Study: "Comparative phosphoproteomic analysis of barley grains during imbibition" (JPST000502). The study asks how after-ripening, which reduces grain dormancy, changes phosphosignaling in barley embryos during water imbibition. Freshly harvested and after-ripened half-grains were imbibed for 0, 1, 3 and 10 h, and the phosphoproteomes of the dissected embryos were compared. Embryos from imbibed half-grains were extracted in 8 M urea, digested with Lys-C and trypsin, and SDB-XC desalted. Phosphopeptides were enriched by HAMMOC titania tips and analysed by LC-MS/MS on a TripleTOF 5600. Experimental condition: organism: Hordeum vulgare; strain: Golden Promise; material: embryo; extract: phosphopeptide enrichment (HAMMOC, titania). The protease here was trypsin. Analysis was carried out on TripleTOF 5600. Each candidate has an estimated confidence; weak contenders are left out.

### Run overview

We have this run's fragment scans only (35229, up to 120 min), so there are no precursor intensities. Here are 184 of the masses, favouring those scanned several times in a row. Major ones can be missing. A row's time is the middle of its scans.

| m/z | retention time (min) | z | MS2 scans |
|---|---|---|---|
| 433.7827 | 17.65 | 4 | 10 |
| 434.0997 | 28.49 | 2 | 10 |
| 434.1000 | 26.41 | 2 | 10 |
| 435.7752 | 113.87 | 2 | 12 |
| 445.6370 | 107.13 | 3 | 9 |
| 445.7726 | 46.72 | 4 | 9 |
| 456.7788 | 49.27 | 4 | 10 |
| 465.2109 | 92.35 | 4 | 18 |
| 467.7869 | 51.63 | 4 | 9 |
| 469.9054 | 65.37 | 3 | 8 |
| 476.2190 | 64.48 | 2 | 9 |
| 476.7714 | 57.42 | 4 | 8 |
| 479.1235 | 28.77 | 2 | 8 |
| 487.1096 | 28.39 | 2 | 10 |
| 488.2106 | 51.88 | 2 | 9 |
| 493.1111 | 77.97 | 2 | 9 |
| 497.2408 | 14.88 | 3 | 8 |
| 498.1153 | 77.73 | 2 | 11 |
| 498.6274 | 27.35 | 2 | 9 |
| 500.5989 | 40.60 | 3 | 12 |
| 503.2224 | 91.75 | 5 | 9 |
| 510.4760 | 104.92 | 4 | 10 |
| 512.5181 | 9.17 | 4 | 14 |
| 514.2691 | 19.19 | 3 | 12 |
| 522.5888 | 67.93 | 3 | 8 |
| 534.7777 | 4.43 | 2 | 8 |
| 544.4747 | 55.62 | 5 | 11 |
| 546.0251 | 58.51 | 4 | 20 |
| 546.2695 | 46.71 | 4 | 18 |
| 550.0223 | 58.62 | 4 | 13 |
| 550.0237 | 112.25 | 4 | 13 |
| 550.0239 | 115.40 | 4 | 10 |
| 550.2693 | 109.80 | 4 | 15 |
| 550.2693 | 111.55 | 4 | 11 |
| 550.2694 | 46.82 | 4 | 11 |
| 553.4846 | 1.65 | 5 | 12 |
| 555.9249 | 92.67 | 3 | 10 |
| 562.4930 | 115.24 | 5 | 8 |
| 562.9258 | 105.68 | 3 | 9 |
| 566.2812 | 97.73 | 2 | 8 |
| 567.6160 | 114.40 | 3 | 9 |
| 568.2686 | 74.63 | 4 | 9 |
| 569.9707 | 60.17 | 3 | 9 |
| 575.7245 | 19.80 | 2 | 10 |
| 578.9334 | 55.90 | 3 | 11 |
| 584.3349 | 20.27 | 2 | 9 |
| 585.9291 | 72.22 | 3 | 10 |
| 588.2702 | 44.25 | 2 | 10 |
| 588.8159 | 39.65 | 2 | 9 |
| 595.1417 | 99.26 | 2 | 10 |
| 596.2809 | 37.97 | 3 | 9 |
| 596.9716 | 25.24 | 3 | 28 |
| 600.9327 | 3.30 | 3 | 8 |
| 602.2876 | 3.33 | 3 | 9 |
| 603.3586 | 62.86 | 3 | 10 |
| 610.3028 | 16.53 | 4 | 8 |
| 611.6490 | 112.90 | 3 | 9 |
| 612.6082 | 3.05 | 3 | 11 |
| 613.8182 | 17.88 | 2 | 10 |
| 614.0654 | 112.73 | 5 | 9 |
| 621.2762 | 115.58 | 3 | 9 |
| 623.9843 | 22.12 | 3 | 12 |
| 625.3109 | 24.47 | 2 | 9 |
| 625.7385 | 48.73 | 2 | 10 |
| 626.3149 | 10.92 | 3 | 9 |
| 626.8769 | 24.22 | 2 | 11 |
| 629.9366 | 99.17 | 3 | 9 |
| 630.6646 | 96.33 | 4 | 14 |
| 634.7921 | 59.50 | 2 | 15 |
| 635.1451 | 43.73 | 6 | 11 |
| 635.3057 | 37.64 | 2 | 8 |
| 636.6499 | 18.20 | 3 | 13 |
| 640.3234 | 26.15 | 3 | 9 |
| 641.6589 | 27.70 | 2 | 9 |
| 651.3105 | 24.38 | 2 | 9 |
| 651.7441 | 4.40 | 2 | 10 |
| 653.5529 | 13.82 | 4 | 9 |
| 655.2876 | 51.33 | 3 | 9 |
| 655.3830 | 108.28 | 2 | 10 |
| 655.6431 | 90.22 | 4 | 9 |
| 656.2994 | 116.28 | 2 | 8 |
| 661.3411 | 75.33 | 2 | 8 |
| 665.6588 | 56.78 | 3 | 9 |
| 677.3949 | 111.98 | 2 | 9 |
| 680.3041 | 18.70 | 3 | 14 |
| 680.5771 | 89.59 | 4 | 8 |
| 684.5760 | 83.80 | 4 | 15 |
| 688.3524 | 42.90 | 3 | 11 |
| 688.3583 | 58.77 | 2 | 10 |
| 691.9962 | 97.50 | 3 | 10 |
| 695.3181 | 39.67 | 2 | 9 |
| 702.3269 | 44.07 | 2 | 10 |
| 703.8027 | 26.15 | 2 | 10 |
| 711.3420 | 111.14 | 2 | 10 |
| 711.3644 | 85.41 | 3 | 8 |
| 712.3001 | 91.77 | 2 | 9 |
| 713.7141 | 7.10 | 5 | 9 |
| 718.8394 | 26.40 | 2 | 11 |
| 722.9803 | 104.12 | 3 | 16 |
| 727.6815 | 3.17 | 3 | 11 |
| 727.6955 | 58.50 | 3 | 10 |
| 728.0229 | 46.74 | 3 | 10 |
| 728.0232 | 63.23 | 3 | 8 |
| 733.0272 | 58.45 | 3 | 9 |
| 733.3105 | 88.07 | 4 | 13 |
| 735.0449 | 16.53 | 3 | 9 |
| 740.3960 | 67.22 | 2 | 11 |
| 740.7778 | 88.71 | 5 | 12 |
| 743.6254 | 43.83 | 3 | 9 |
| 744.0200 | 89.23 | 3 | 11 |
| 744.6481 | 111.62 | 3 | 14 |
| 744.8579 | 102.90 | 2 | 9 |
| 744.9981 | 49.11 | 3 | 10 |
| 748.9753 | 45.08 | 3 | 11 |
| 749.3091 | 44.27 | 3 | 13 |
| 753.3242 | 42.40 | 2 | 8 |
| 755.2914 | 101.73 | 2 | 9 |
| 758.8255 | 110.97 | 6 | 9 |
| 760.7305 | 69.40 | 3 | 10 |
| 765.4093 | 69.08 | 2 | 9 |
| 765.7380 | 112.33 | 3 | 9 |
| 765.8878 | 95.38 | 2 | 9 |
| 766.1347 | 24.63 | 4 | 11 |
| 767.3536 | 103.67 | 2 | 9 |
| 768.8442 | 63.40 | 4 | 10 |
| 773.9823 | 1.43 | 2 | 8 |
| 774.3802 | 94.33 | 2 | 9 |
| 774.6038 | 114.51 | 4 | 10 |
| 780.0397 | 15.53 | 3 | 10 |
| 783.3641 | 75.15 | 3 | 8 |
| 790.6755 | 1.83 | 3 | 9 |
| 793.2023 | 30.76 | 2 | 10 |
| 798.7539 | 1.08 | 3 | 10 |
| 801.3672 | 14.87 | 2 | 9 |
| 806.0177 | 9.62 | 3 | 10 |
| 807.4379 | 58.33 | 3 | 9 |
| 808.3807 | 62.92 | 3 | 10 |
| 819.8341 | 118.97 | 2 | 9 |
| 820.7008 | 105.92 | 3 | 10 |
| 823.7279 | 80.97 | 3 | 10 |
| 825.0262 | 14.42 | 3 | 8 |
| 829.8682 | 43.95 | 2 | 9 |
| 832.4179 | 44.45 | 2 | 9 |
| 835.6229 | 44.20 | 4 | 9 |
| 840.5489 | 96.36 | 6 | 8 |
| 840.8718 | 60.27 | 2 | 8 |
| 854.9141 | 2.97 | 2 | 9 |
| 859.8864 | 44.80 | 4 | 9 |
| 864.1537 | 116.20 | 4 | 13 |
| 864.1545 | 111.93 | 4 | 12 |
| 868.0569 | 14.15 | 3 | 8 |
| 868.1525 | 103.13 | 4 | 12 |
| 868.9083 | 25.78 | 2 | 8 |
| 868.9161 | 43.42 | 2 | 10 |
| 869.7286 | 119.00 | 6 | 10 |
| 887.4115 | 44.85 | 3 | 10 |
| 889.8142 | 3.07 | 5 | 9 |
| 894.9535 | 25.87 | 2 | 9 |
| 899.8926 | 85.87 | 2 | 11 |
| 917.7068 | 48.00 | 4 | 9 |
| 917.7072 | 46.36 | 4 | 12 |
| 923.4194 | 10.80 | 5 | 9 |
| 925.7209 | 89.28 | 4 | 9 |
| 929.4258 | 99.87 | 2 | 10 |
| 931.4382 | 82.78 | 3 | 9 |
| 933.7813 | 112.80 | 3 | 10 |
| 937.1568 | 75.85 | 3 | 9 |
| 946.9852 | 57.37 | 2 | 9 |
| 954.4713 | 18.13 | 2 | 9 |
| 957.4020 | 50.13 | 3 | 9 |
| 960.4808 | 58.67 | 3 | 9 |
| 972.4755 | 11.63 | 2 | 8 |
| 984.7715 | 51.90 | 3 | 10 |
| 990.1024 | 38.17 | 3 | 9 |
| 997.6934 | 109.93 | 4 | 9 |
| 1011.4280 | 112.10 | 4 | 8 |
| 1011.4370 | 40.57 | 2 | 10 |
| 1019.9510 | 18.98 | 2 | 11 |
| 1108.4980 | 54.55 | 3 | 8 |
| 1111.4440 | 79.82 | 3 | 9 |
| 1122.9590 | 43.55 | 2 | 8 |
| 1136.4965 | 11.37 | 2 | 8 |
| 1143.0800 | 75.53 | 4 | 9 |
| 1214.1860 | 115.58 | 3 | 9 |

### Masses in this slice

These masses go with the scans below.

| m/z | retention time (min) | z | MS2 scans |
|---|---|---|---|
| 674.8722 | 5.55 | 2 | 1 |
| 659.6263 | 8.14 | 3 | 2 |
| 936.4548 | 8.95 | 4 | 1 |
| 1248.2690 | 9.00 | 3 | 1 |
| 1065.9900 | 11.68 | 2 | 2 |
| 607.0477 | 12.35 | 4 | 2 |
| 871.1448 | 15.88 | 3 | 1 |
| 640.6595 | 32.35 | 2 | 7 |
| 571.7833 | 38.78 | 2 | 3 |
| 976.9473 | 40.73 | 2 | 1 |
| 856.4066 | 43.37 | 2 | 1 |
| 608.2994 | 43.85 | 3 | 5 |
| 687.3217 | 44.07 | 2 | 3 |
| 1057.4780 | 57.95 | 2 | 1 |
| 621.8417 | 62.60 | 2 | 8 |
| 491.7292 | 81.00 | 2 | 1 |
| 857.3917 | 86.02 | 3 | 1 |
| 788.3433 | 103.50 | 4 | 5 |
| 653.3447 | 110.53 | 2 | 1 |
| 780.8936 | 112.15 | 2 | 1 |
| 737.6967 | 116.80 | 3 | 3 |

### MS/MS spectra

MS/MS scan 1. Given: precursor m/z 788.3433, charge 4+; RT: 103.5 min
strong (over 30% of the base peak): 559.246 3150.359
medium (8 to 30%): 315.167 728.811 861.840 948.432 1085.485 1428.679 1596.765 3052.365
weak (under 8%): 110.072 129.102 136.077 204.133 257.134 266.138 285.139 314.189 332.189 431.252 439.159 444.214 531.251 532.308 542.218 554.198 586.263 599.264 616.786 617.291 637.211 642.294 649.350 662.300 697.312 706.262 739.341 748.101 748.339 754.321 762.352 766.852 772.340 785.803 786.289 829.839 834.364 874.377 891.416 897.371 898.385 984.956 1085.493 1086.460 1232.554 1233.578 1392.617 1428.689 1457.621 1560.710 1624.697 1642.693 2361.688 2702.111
Ion assignments: 204.13 -> y2+ | 332.19 -> y3+ | 532.31 -> y5+ | 762.35 -> y7+ | 891.42 -> y8+ | 948.43 -> y9+ | 1085.49 -> y10+ | 1232.55 -> y11+ | 616.79 -> y11++ | 1428.68 -> y13+ | 1596.77 -> y15+ | 444.21 -> b4+ | 559.25 -> b5+ | 586.26 -> b10++ | 861.84 -> b15++ | 129.10 -> y1-H2O+ | 315.17 -> y3-NH3+ | 874.38 -> y8-NH3+ | 542.22 -> b5-NH3+ | 739.34 -> b7-CH4SO+ | 728.81 -> b13-H3PO4++ | 1624.70 -> b15-H3PO4+ | 2702.11 -> b24-H2O+ | 531.25 -> a5+ | 772.34 -> parent-CH4SO++++ | 3150.36 -> parent+ | 439.16 -> int. HGED | 110.07 -> immonium H
Call: RSAEDM(+15.99)PPRDSES(+79.97)PAPVFHGEDDTVQGK
Match confidence: medium, 75%
Competing matches: RSAEDM(+15.99)PPRDS(+79.97)ESPAPVFHGEDDTVQGK, very low, 10%
The peaks do not settle the modification site.

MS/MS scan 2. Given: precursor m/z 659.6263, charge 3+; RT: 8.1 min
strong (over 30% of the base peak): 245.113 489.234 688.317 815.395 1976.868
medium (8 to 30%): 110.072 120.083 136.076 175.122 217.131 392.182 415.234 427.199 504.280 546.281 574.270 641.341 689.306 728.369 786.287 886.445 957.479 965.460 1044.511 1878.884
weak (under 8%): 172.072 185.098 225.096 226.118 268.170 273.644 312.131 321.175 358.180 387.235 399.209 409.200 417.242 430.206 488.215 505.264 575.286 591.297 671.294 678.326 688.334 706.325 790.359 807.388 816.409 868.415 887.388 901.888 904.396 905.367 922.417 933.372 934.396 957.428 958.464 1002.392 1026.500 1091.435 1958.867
Ion assignments: 175.12 -> y1+ | 417.24 -> y3+ | 504.28 -> y4+ | 641.34 -> y5+ | 321.18 -> y5++ | 728.37 -> y6+ | 815.40 -> y7+ | 886.45 -> y8+ | 957.48 -> y9+ | 1044.51 -> y10+ | 358.18 -> b3+ | 786.29 -> b6+ | 933.37 -> b7+ | 1091.44 -> b9+ | 901.89 -> b16++ | 868.42 -> y8-H2O+ | 1026.50 -> y10-H2O+ | 427.20 -> b4-H3PO4+ | 574.27 -> b5-H3PO4+ | 688.32 -> b6-H3PO4+ | 922.42 -> b8-H3PO4+ | 1002.39 -> b8-H2O+ | 905.37 -> a7+ | 1976.87 -> parent+ | 312.13 -> int. SSH | 110.07 -> immonium H | 120.08 -> immonium F
Call: RSNS(+79.97)FNFSAASSHSIER
Match confidence: medium, 80%
Competing matches: RS(+79.97)NSFNFSAASSHSIER, very low, 15%
The peaks do not settle the modification site.

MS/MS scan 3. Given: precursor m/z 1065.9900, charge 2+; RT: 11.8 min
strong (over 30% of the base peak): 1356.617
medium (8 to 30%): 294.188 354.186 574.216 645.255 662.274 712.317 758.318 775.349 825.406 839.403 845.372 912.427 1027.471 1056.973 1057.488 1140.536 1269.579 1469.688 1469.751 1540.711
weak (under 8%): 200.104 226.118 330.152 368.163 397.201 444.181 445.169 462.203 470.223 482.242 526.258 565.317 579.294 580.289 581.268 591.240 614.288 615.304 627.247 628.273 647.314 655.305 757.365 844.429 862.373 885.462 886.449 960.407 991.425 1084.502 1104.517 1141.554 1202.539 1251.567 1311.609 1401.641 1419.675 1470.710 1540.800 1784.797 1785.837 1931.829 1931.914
Ion assignments: 397.20 -> y3+ | 526.26 -> y4+ | 655.31 -> y5+ | 712.32 -> y6+ | 825.41 -> y7+ | 912.43 -> y8+ | 1027.47 -> y9+ | 1140.54 -> y10+ | 1269.58 -> y11+ | 1356.62 -> y12+ | 1469.69 -> y13+ | 1540.71 -> y14+ | 1784.80 -> y16+ | 1931.91 -> y17+ | 200.10 -> b2+ | 462.20 -> b4+ | 591.24 -> b5+ | 662.27 -> b6+ | 775.35 -> b7+ | 991.43 -> b9+ | 1104.52 -> b10+ | 1419.68 -> b13+ | 1251.57 -> y11-H2O+ | 444.18 -> b4-H2O+ | 445.17 -> b4-NH3+ | 574.22 -> b5-NH3+ | 645.26 -> b6-NH3+ | 757.37 -> b7-H2O+ | 845.37 -> b8-NH3+ | 1202.54 -> b11-NH3+ | 1401.64 -> b13-H2O+ | 1056.97 -> parent-H2O++ | 1057.49 -> parent-NH3++
Call: QAFDEAISELDSLGEESYK
Match confidence: high, 99%
Competing matches: none found

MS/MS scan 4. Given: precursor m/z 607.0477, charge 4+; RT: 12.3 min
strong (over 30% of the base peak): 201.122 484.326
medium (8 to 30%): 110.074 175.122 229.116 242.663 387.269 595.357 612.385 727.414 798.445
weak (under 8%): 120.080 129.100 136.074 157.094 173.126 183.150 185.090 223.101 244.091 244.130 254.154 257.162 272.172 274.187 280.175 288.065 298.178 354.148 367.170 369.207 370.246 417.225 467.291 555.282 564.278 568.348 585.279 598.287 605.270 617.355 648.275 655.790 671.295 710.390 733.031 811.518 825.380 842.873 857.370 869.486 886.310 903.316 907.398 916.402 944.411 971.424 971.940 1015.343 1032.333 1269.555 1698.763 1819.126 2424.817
Ion assignments: 175.12 -> y1+ | 274.19 -> y2+ | 387.27 -> y3+ | 484.33 -> y4+ | 242.66 -> y4++ | 612.39 -> y5+ | 727.41 -> y6+ | 798.45 -> y7+ | 869.49 -> y8+ | 733.03 -> y18+++ | 229.12 -> b2+ | 1032.33 -> b7+ | 1698.76 -> b14+ | 907.40 -> b15++ | 605.27 -> b15+++ | 971.42 -> b16++ | 257.16 -> y2-NH3+ | 370.25 -> y3-NH3+ | 467.29 -> y4-NH3+ | 595.36 -> y5-NH3+ | 298.18 -> y5-NH3++ | 710.39 -> y6-NH3+ | 1015.34 -> b7-NH3+ | 201.12 -> a2+ | 555.28 -> int. PSLAAD | 110.07 -> immonium H
Call: DLSNGC(+305.07)HVKPSLAADQPLVR
Match confidence: medium, 75%
Competing matches: none found

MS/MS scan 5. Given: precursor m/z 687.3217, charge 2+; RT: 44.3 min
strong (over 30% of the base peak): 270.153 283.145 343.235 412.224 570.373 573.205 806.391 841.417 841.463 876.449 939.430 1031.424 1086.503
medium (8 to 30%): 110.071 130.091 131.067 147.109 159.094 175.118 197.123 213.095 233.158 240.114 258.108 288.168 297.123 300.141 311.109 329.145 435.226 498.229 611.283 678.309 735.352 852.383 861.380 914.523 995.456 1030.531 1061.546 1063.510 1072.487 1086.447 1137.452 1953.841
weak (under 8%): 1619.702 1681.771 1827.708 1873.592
Ion assignments: 343.24 -> y3+ | 570.37 -> y6+ | 852.38 -> y8+ | 939.43 -> y9+ | 1086.50 -> y10+ | 435.23 -> b4+ | 1031.42 -> b10+ | 841.46 -> y9-H3PO4+ | 678.31 -> parent-H2O++
Call: SSLFSS(+79.97)DGAVPVK
Match confidence: medium, 75%
Competing matches: SSLFS(+79.97)SDGAVPVK, very low, 15%
The peaks do not settle the modification site.

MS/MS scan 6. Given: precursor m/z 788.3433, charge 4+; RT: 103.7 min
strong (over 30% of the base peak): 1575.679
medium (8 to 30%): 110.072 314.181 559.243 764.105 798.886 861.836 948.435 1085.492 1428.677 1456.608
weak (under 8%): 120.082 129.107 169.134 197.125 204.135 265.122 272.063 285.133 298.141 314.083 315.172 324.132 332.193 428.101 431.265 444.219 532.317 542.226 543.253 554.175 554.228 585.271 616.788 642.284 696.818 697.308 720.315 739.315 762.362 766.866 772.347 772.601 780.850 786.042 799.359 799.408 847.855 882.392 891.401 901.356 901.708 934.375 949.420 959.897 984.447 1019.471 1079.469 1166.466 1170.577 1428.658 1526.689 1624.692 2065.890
Ion assignments: 204.14 -> y2+ | 332.19 -> y3+ | 431.27 -> y4+ | 532.32 -> y5+ | 762.36 -> y7+ | 891.40 -> y8+ | 948.44 -> y9+ | 1085.49 -> y10+ | 543.25 -> y10++ | 616.79 -> y11++ | 1428.68 -> y13+ | 798.89 -> y15++ | 882.39 -> y16++ | 315.17 -> b3+ | 444.22 -> b4+ | 559.24 -> b5+ | 861.84 -> b15++ | 959.90 -> b17++ | 2065.89 -> b18+ | 314.18 -> y3-H2O+ | 542.23 -> b5-NH3+ | 642.28 -> b6-CH4SO+ | 1456.61 -> b13-H3PO4+ | 1624.69 -> b15-H3PO4+ | 901.36 -> b16-H2O++ | 984.45 -> b18-H3PO4++ | 772.35 -> parent-CH4SO++++ | 1575.68 -> parent++ | 285.13 -> int. FH | 324.13 -> int. HGE | 110.07 -> immonium H | 120.08 -> immonium F | 772.60 -> parent-CH4SO++++ 13C
Call: RSAEDM(+15.99)PPRDSES(+79.97)PAPVFHGEDDTVQGK
Match confidence: fairly high, 95%
Competing matches: RSAEDM(+15.99)PPRDS(+79.97)ESPAPVFHGEDDTVQGK, very low, 5%
The peaks do not settle the modification site.

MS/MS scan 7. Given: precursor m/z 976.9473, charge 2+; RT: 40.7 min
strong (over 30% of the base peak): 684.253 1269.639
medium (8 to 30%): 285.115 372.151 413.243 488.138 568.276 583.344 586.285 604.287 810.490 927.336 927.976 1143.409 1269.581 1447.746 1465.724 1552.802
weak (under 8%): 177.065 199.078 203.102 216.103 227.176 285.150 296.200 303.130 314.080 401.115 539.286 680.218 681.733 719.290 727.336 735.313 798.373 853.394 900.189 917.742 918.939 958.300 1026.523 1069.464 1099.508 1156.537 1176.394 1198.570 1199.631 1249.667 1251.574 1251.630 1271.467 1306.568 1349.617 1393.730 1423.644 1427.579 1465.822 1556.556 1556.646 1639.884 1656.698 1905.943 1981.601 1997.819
Ion assignments: 314.08 -> y2+ | 401.12 -> y3+ | 488.14 -> y4+ | 684.25 -> y6+ | 927.34 -> y9+ | 1143.41 -> y11+ | 1271.47 -> y12+ | 1427.58 -> y14+ | 227.18 -> b2+ | 583.34 -> b6+ | 1269.64 -> b13+ | 1465.72 -> b15+ | 1552.80 -> b16+ | 303.13 -> y3-H3PO4+ | 586.29 -> y6-H3PO4+ | 1251.63 -> b13-H2O+ | 1447.75 -> b15-H2O+ | 927.98 -> parent-H3PO4++
Call: ILAVEGVQSEDGAPVSSS(+79.97)Q
Match confidence: fairly high, 85%
Competing matches: ILAVEGVQSEDGAPVSS(+79.97)SQ, very low, 10%
The peaks do not settle the modification site.

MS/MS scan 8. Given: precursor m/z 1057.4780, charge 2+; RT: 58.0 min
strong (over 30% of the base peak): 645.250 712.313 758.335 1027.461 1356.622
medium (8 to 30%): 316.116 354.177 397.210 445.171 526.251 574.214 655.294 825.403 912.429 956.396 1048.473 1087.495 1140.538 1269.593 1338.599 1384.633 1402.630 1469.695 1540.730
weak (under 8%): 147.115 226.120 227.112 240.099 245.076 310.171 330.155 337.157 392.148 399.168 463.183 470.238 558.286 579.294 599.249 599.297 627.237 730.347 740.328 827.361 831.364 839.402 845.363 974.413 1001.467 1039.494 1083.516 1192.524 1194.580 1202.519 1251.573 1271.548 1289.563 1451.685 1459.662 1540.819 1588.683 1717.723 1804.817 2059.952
Compared with scan 3, this peptide measures about 17.02 Da lighter. Recurring here: that scan's y7+, y8+, y9+, y10+, y11+, y12+, y13+ and y14+. Shifted by that mass: scan 3's b4+ to 445.17, b5+ to 574.21, b6+ to 645.25, b7+ to 758.34, b9+ to 974.41.
Ion assignments: 147.12 -> y1+ | 310.17 -> y2+ | 397.21 -> y3+ | 526.25 -> y4+ | 655.29 -> y5+ | 712.31 -> y6+ | 825.40 -> y7+ | 912.43 -> y8+ | 1027.46 -> y9+ | 1140.54 -> y10+ | 1269.59 -> y11+ | 1356.62 -> y12+ | 1469.70 -> y13+ | 1540.73 -> y14+ | 445.17 -> b4+ | 574.21 -> b5+ | 645.25 -> b6+ | 758.34 -> b7+ | 845.36 -> b8+ | 974.41 -> b9+ | 1087.50 -> b10+ | 1202.52 -> b11+ | 1289.56 -> b12+ | 1402.63 -> b13+ | 1459.66 -> b14+ | 1588.68 -> b15+ | 1717.72 -> b16+ | 1251.57 -> y11-H2O+ | 1338.60 -> y12-H2O+ | 1451.69 -> y13-H2O+ | 627.24 -> b6-H2O+ | 740.33 -> b7-H2O+ | 827.36 -> b8-H2O+ | 956.40 -> b9-H2O+ | 1271.55 -> b12-H2O+ | 1384.63 -> b13-H2O+ | 1048.47 -> parent-H2O++ | 245.08 -> int. DE | 316.12 -> int. DEA | 392.15 -> int. FDE | 463.18 -> int. AFDE
Call: (-17.03)-QAFDEAISELDSLGEESYK
Match confidence: high, 99%
Competing matches: none found

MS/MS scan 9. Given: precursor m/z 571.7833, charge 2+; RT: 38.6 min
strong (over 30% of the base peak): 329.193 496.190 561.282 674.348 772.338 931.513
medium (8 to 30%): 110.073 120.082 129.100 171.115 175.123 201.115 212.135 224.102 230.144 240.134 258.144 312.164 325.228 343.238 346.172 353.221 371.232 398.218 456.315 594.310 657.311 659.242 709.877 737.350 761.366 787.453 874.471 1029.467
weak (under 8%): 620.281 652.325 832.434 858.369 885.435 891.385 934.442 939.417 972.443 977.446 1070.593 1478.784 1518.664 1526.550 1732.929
Ion assignments: 329.19 -> y3+ | 496.19 -> y4+ | 659.24 -> y5+ | 772.34 -> y6+ | 885.44 -> y7+ | 972.44 -> y8+ | 1029.47 -> y9+ | 171.12 -> b2+ | 258.14 -> b3+ | 371.23 -> b4+ | 312.16 -> y3-NH3+ | 398.22 -> y4-H3PO4+ | 561.28 -> y5-H3PO4+ | 787.45 -> y7-H3PO4+ | 874.47 -> y8-H3PO4+ | 931.51 -> y9-H3PO4+ | 240.13 -> b3-H2O+ | 353.22 -> b4-H2O+
Call: LGSLLYS(+79.97)PGR
Match confidence: high, 99%
Competing matches: none found

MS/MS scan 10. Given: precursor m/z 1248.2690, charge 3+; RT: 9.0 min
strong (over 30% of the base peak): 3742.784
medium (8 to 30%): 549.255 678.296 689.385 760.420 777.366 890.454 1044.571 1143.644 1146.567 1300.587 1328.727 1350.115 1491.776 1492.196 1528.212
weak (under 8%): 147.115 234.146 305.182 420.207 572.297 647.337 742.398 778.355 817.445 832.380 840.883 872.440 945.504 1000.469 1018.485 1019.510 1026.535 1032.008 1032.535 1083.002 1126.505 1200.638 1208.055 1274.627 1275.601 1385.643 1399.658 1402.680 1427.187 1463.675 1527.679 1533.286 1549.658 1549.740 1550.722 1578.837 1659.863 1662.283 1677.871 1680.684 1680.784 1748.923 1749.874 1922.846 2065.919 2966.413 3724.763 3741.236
Ion assignments: 147.12 -> y1+ | 234.15 -> y2+ | 305.18 -> y3+ | 420.21 -> y4+ | 549.26 -> y5+ | 678.30 -> y6+ | 777.37 -> y7+ | 890.45 -> y8+ | 1018.49 -> y9+ | 1146.57 -> y10+ | 1274.63 -> y11+ | 1402.68 -> y12+ | 1549.74 -> y13+ | 1680.78 -> y14+ | 840.88 -> y14++ | 2065.92 -> y18+ | 1083.00 -> y19++ | 1126.51 -> y20++ | 1208.06 -> y21++ | 1300.59 -> y23++ | 1350.12 -> y24++ | 1399.66 -> y25++ | 1463.68 -> y26++ | 1492.20 -> y27++ | 689.39 -> b6+ | 760.42 -> b7+ | 817.45 -> b8+ | 945.50 -> b9+ | 1044.57 -> b10+ | 1143.64 -> b11+ | 1200.64 -> b12+ | 1328.73 -> b13+ | 1491.78 -> b14+ | 1578.84 -> b15+ | 1677.87 -> b16+ | 1748.92 -> b17+ | 2966.41 -> b27+ | 872.44 -> y8-H2O+ | 1385.64 -> y12-NH3+ | 832.38 -> y14-NH3++ | 572.30 -> b5-H2O+ | 1659.86 -> b16-H2O+ | 3742.78 -> parent+
Call: IVTEFVAGQVVGQYSVADQAMM(+15.99)QQQQLVEEDASK
Match confidence: fairly high, 90%
Competing matches: IVTEFVAGQVVGQYSVADQAM(+15.99)MQQQQLVEEDASK, very low, 10%
The peaks do not settle the modification site.

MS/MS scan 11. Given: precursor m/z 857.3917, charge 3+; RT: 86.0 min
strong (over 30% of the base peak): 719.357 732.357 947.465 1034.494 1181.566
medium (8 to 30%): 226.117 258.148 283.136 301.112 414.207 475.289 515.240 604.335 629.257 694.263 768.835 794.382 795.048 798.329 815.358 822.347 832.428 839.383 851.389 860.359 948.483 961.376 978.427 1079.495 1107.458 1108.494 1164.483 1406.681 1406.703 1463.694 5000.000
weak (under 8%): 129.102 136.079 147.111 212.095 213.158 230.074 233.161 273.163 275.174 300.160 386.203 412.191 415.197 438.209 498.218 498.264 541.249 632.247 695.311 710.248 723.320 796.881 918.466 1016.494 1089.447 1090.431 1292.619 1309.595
Ion assignments: 147.11 -> y1+ | 275.17 -> y2+ | 475.29 -> y4+ | 604.34 -> y5+ | 719.36 -> y6+ | 832.43 -> y7+ | 947.47 -> y8+ | 1034.49 -> y9+ | 1181.57 -> y10+ | 1406.68 -> y12+ | 1463.69 -> y13+ | 732.36 -> y13++ | 796.88 -> y14++ | 301.11 -> b3+ | 515.24 -> b5+ | 815.36 -> b8+ | 978.43 -> b9+ | 1107.46 -> b10+ | 1164.48 -> b11+ | 129.10 -> y1-H2O+ | 258.15 -> y2-NH3+ | 1016.49 -> y9-H2O+ | 1292.62 -> y11-NH3+ | 498.22 -> b5-NH3+ | 798.33 -> b8-NH3+ | 961.38 -> b9-NH3+ | 1089.45 -> b10-H2O+ | 1090.43 -> b10-NH3+ | 851.39 -> parent-H2O+++ | 226.12 -> int. PQ
Call: DANLTDNAYEGPQFSDLDESLQK
Match confidence: high, 99%
Competing matches: none found

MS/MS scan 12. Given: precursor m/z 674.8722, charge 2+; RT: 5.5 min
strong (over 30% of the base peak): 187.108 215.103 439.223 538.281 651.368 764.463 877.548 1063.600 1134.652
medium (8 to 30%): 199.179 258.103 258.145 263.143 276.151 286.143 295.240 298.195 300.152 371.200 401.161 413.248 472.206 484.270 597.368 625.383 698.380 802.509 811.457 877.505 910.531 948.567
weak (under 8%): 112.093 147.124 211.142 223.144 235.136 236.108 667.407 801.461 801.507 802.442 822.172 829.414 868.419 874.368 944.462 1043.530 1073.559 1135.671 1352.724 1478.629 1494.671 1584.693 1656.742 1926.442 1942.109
Ion assignments: 276.15 -> y2+ | 439.22 -> y3+ | 538.28 -> y4+ | 651.37 -> y5+ | 764.46 -> y6+ | 877.55 -> y7+ | 948.57 -> y8+ | 1063.60 -> y9+ | 1134.65 -> y10+ | 215.10 -> b2+ | 286.14 -> b3+ | 401.16 -> b4+ | 472.21 -> b5+ | 698.38 -> b7+ | 811.46 -> b8+ | 910.53 -> b9+ | 187.11 -> a2+ | 258.15 -> a3+
Call: DVADALLLVYEK
Match confidence: high, 99%
Competing matches: none found

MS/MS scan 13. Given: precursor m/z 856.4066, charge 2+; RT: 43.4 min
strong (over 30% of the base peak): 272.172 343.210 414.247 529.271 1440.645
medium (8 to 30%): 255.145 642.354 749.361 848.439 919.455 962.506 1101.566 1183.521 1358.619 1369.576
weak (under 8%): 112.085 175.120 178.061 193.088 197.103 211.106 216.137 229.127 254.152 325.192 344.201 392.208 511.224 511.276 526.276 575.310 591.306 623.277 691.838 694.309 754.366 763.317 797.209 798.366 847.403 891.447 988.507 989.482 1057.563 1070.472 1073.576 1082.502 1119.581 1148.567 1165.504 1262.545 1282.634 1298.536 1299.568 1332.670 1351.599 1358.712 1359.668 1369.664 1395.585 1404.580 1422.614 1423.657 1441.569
Ion assignments: 175.12 -> y1+ | 272.17 -> y2+ | 343.21 -> y3+ | 414.25 -> y4+ | 529.27 -> y5+ | 642.35 -> y6+ | 1282.63 -> y11+ | 749.36 -> b7+ | 848.44 -> b8+ | 919.46 -> b9+ | 1070.47 -> b10+ | 1183.52 -> b11+ | 1440.65 -> b14+ | 255.15 -> y2-NH3+ | 1101.57 -> y10-H2O+ | 1351.60 -> b13-H2O+ | 1422.61 -> b14-H2O+ | 847.40 -> parent-H2O++
Call: GSIGDYRVAC(+47.98)LDAAPR
Match confidence: fairly high, 90%
Competing matches: none found

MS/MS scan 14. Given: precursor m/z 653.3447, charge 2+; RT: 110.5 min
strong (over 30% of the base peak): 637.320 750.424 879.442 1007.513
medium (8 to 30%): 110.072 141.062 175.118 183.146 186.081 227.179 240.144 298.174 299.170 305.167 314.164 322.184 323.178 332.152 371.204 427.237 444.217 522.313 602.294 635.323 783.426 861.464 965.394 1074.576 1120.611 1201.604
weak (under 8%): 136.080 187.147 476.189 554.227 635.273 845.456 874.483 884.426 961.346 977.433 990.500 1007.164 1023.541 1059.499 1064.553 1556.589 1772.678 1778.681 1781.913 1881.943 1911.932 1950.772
Ion assignments: 175.12 -> y1+ | 322.18 -> y2+ | 522.31 -> y4+ | 637.32 -> y5+ | 750.42 -> y6+ | 879.44 -> y7+ | 1007.51 -> y8+ | 1120.61 -> y9+ | 299.17 -> b3+ | 427.24 -> b4+ | 305.17 -> y2-NH3+ | 861.46 -> y7-H2O+ | 990.50 -> y8-NH3+
Call: NALQELDTVFR
Match confidence: high, 99%
Competing matches: none found

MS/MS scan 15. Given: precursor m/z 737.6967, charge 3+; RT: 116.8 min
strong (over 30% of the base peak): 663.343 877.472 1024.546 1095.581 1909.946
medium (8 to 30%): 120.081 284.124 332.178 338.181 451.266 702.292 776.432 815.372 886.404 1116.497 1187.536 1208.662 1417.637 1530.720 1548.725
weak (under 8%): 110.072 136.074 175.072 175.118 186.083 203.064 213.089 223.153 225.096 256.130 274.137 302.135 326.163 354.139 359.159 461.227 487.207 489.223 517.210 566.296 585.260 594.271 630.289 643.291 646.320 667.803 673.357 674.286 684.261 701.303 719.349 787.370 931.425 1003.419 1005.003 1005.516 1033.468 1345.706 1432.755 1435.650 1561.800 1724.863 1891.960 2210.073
Ion assignments: 175.12 -> y1+ | 338.18 -> y2+ | 451.27 -> y3+ | 566.30 -> y4+ | 663.34 -> y5+ | 332.18 -> y5++ | 776.43 -> y6+ | 877.47 -> y7+ | 1024.55 -> y8+ | 1095.58 -> y9+ | 1208.66 -> y10+ | 1345.71 -> y11+ | 673.36 -> y11++ | 1432.76 -> y12+ | 1561.80 -> y13+ | 1724.86 -> y14+ | 1909.95 -> y16+ | 1005.00 -> y17++ | 203.06 -> b2+ | 302.14 -> b3+ | 359.16 -> b4+ | 487.21 -> b5+ | 1003.42 -> b9+ | 1116.50 -> b10+ | 1187.54 -> b11+ | 594.27 -> b11++ | 667.80 -> b12++ | 1435.65 -> b13+ | 1548.73 -> b14+ | 646.32 -> y5-NH3+ | 1891.96 -> y16-H2O+ | 284.12 -> b3-H2O+ | 585.26 -> b11-H2O++ | 1417.64 -> b13-H2O+ | 1530.72 -> b14-H2O+ | 175.07 -> a2+ | 274.14 -> a3+ | 225.10 -> int. SH | 354.14 -> int. ESH | 110.07 -> immonium H | 120.08 -> immonium F | 136.07 -> immonium Y
Call: DSVGQYESHIAFTLPDLYR
Match confidence: high, 99%
Competing matches: none found

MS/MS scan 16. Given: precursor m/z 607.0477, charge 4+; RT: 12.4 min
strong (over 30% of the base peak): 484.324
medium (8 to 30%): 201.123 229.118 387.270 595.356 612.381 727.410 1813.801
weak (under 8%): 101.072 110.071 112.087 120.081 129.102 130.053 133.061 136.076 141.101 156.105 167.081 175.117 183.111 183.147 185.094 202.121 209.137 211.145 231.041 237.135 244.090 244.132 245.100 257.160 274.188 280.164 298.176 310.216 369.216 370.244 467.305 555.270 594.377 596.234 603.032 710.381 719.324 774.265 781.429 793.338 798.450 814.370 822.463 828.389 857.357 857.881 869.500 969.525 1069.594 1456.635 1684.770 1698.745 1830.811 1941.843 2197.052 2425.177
Ion assignments: 175.12 -> y1+ | 274.19 -> y2+ | 387.27 -> y3+ | 484.32 -> y4+ | 612.38 -> y5+ | 727.41 -> y6+ | 798.45 -> y7+ | 869.50 -> y8+ | 1069.59 -> y10+ | 2197.05 -> y18+ | 229.12 -> b2+ | 814.37 -> b13++ | 1698.75 -> b14+ | 1813.80 -> b15+ | 1941.84 -> b16+ | 257.16 -> y2-NH3+ | 370.24 -> y3-NH3+ | 467.31 -> y4-NH3+ | 595.36 -> y5-NH3+ | 710.38 -> y6-NH3+ | 781.43 -> y7-NH3+ | 201.12 -> a2+ | 167.08 -> int. PS-H2O | 183.15 -> int. PL-CO | 185.09 -> int. PS | 211.15 -> int. PL | 237.14 -> int. HV | 280.16 -> int. PSL-H2O | 298.18 -> int. PSL | 369.22 -> int. PSLA | 101.07 -> immonium Q | 110.07 -> immonium H | 112.09 -> immonium R-NH3
Call: DLSNGC(+305.07)HVKPSLAADQPLVR
Match confidence: medium, 75%
Competing matches: none found

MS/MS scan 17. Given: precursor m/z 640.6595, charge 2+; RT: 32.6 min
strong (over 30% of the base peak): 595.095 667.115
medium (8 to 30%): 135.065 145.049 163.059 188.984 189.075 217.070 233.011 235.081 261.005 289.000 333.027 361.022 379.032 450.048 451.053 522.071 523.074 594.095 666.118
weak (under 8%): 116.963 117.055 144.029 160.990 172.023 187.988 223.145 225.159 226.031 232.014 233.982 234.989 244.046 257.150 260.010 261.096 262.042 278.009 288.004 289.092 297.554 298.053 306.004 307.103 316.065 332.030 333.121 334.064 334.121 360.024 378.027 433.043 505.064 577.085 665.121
Ion assignments: no ion series assigned
Call: none found

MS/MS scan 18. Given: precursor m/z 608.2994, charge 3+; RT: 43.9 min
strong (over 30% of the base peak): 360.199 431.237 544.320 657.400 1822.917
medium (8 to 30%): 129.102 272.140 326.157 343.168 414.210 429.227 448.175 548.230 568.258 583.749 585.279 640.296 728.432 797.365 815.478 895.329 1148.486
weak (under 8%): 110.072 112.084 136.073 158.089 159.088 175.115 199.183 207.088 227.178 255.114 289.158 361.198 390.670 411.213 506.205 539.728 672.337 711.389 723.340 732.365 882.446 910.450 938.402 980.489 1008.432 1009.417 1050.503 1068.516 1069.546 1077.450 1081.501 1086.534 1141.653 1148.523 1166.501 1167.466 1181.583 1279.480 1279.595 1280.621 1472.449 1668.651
Ion assignments: 289.16 -> y2+ | 360.20 -> y3+ | 431.24 -> y4+ | 544.32 -> y5+ | 657.40 -> y6+ | 728.43 -> y7+ | 815.48 -> y8+ | 429.23 -> b3+ | 895.33 -> b7+ | 448.18 -> b7++ | 1008.43 -> b8+ | 548.23 -> b9++ | 1166.50 -> b10+ | 583.75 -> b10++ | 1279.60 -> b11+ | 640.30 -> b11++ | 732.37 -> b13++ | 272.14 -> y2-NH3+ | 343.17 -> y3-NH3+ | 414.21 -> y4-NH3+ | 411.21 -> b3-H2O+ | 585.28 -> b5-H3PO4+ | 797.37 -> b7-H3PO4+ | 910.45 -> b8-H3PO4+ | 1077.45 -> b9-H2O+ | 1068.52 -> b10-H3PO4+ | 1148.49 -> b10-H2O+ | 1181.58 -> b11-H3PO4+ | 723.34 -> b13-H2O++ | 199.18 -> int. LI-CO | 227.18 -> int. LI | 110.07 -> immonium H | 136.07 -> immonium Y
Call: KYHSS(+79.97)PDISALIAANR
Match confidence: medium, 70%
Competing matches: KYHS(+79.97)SPDISALIAANR, very low, 30%
The peaks do not settle the modification site.

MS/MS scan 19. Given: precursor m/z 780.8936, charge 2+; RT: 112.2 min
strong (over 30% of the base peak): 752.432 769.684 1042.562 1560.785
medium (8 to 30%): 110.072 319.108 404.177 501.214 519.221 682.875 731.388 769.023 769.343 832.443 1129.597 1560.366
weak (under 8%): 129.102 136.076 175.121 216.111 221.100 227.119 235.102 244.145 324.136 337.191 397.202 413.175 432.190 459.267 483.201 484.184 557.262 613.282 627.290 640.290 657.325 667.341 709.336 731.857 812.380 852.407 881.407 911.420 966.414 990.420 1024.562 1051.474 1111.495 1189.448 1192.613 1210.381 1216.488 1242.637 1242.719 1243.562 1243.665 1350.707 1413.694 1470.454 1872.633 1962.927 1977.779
Ion assignments: 175.12 -> y1+ | 459.27 -> y4+ | 731.39 -> y7+ | 832.44 -> y8+ | 1042.56 -> y10+ | 1129.60 -> y11+ | 319.11 -> b3+ | 432.19 -> b4+ | 519.22 -> b5+ | 657.33 -> y6-NH3+ | 1024.56 -> y10-H2O+ | 501.21 -> b5-H2O+ | 1560.79 -> parent+
Call: M(+15.99)GNLSPLTGSQGQVR
Match confidence: high, 99%
Competing matches: none found

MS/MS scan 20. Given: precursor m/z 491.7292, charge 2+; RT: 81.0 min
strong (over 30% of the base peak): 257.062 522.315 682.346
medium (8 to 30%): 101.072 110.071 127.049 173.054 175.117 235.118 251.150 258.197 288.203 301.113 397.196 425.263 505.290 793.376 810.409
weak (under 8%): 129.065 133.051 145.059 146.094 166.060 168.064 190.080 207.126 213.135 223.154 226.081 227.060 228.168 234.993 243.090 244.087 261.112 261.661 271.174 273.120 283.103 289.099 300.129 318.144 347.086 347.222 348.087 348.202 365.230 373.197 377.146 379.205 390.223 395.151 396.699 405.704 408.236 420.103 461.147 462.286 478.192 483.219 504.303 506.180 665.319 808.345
Ion assignments: 175.12 -> y1+ | 288.20 -> y2+ | 425.26 -> y3+ | 522.32 -> y4+ | 261.66 -> y4++ | 682.35 -> y5+ | 810.41 -> y6+ | 405.70 -> y6++ | 173.05 -> b2+ | 301.11 -> b3+ | 461.15 -> b4+ | 808.35 -> b7+ | 271.17 -> y2-NH3+ | 408.24 -> y3-NH3+ | 504.30 -> y4-H2O+ | 505.29 -> y4-NH3+ | 665.32 -> y5-NH3+ | 793.38 -> y6-NH3+ | 397.20 -> y6-NH3++ | 283.10 -> b3-H2O+ | 145.06 -> a2+ | 273.12 -> a3+ | 483.22 -> parent-NH3++ | 207.13 -> int. PH-CO | 223.15 -> int. HL-CO | 235.12 -> int. PH | 251.15 -> int. HL | 289.10 -> int. QC(+57.02) | 348.20 -> int. PHL | 395.15 -> int. C(+57.02)PH | 101.07 -> immonium Q | 110.07 -> immonium H
Call: GDQC(+57.02)PHLR
Match confidence: high, 99%
Competing matches: none found

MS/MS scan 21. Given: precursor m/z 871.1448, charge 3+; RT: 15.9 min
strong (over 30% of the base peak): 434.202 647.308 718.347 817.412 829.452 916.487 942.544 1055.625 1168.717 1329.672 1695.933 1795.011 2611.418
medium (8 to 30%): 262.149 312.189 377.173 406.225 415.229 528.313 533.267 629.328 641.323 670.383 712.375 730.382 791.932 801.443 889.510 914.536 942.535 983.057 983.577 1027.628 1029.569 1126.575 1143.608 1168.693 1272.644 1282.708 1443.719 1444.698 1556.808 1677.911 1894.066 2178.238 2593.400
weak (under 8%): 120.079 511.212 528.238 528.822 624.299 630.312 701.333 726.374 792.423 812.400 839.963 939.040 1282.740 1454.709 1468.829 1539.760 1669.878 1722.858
Ion assignments: 262.15 -> y2+ | 377.17 -> y3+ | 434.20 -> y4+ | 533.27 -> y5+ | 647.31 -> y6+ | 718.35 -> y7+ | 817.41 -> y8+ | 916.49 -> y9+ | 1029.57 -> y10+ | 1143.61 -> y11+ | 1272.64 -> y12+ | 1329.67 -> y13+ | 1443.72 -> y14+ | 1556.81 -> y15+ | 1669.88 -> y16+ | 629.33 -> b7+ | 730.38 -> b8+ | 829.45 -> b9+ | 415.23 -> b9++ | 942.54 -> b10+ | 1055.63 -> b11+ | 528.31 -> b11++ | 1168.72 -> b12+ | 1282.74 -> b13+ | 670.38 -> b14++ | 1468.83 -> b15+ | 791.93 -> b16++ | 1695.93 -> b17+ | 1795.01 -> b18+ | 1894.07 -> b19+ | 983.06 -> b20++ | 2178.24 -> b22+ | 701.33 -> y7-NH3+ | 1126.58 -> y11-NH3+ | 1539.76 -> y15-NH3+ | 712.38 -> b8-H2O+ | 406.23 -> b9-H2O++ | 1677.91 -> b17-H2O+ | 839.96 -> b17-NH3++ | 939.04 -> b19-NH3++ | 914.54 -> a10+ | 1027.63 -> a11+ | 2611.42 -> parent+
Call: RGGSTAVTVILLNGENLVVANVGDSR
Match confidence: high, 99%
Competing matches: none found

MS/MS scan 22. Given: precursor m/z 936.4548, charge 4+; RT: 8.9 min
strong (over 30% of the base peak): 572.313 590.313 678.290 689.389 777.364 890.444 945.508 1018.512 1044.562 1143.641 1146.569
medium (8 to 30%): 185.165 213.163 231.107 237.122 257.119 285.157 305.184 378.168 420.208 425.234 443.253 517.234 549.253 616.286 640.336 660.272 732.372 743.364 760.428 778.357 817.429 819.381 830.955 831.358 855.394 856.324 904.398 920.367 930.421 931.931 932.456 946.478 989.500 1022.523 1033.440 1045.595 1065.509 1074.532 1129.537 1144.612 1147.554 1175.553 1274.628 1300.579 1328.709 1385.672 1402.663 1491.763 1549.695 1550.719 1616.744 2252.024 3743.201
Same neutral mass as scan 10, in a different charge state and at about the same time. Shared peaks include scan 10's y5+, y6+, y7+, y8+, y10+, y11+, y12+ and y23++.
Ion assignments: 305.18 -> y3+ | 420.21 -> y4+ | 549.25 -> y5+ | 678.29 -> y6+ | 777.36 -> y7+ | 890.44 -> y8+ | 1018.51 -> y9+ | 1146.57 -> y10+ | 1274.63 -> y11+ | 1402.66 -> y12+ | 1549.70 -> y13+ | 2252.02 -> y20+ | 1300.58 -> y23++ | 213.16 -> b2+ | 443.25 -> b4+ | 590.31 -> b5+ | 689.39 -> b6+ | 760.43 -> b7+ | 817.43 -> b8+ | 945.51 -> b9+ | 1044.56 -> b10+ | 1143.64 -> b11+ | 1328.71 -> b13+ | 1491.76 -> b14+ | 660.27 -> y6-H2O+ | 1129.54 -> y10-NH3+ | 1385.67 -> y12-NH3+ | 931.93 -> y16-NH3++ | 425.23 -> b4-H2O+ | 572.31 -> b5-H2O+ | 185.17 -> a2+ | 285.16 -> int. GQV | 378.17 -> int. TEF
Call: IVTEFVAGQVVGQYSVADQAMM(+15.99)QQQQLVEEDASK
Match confidence: low, 60%
Competing matches: IVTEFVAGQVVGQYSVADQAM(+15.99)MQQQQLVEEDASK, very low, 35%
The peaks do not settle the modification site.

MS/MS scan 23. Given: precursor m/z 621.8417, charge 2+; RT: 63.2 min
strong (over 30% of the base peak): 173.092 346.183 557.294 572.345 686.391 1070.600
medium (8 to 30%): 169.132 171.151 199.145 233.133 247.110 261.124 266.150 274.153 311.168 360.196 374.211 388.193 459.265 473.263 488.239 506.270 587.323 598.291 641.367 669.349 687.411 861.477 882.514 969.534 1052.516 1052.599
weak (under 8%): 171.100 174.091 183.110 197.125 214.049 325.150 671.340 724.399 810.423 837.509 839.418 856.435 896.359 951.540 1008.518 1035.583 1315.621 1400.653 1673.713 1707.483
Ion assignments: 557.29 -> y4+ | 671.34 -> y6+ | 459.27 -> b4+ | 572.35 -> b5+ | 686.39 -> b7+
Call: RKSSLGGHC(+57.02)LK
Match confidence: medium, 80%
Competing matches: none found

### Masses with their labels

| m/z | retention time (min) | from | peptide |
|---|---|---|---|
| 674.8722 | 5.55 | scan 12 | DVADALLLVYEK |
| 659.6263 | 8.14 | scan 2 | RSNS(+79.97)FNFSAASSHSIER (site uncertain) |
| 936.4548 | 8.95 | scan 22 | IVTEFVAGQVVGQYSVADQAMM(+15.99)QQQQLVEEDASK (site uncertain) |
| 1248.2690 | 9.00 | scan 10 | IVTEFVAGQVVGQYSVADQAMM(+15.99)QQQQLVEEDASK (site uncertain) |
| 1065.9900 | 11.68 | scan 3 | QAFDEAISELDSLGEESYK |
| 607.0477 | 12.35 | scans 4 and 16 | DLSNGC(+305.07)HVKPSLAADQPLVR (uncertain) |
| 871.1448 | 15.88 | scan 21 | RGGSTAVTVILLNGENLVVANVGDSR |
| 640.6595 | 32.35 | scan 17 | not assigned |
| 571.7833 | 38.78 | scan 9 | LGSLLYS(+79.97)PGR |
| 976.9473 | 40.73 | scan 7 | ILAVEGVQSEDGAPVSSS(+79.97)Q (site uncertain) |
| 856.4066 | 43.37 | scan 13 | GSIGDYRVAC(+47.98)LDAAPR |
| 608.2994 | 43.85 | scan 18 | KYHSS(+79.97)PDISALIAANR (site uncertain) |
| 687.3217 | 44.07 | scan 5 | SSLFSS(+79.97)DGAVPVK (site uncertain) |
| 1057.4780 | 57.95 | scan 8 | (-17.03)-QAFDEAISELDSLGEESYK |
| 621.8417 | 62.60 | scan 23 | RKSSLGGHC(+57.02)LK (uncertain) |
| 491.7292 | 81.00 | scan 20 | GDQC(+57.02)PHLR |
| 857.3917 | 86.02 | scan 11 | DANLTDNAYEGPQFSDLDESLQK |
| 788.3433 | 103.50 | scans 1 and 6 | RSAEDM(+15.99)PPRDSES(+79.97)PAPVFHGEDDTVQGK (site uncertain) |
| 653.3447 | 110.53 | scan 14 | NALQELDTVFR |
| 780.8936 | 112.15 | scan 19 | M(+15.99)GNLSPLTGSQGQVR |
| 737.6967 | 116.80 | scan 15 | DSVGQYESHIAFTLPDLYR |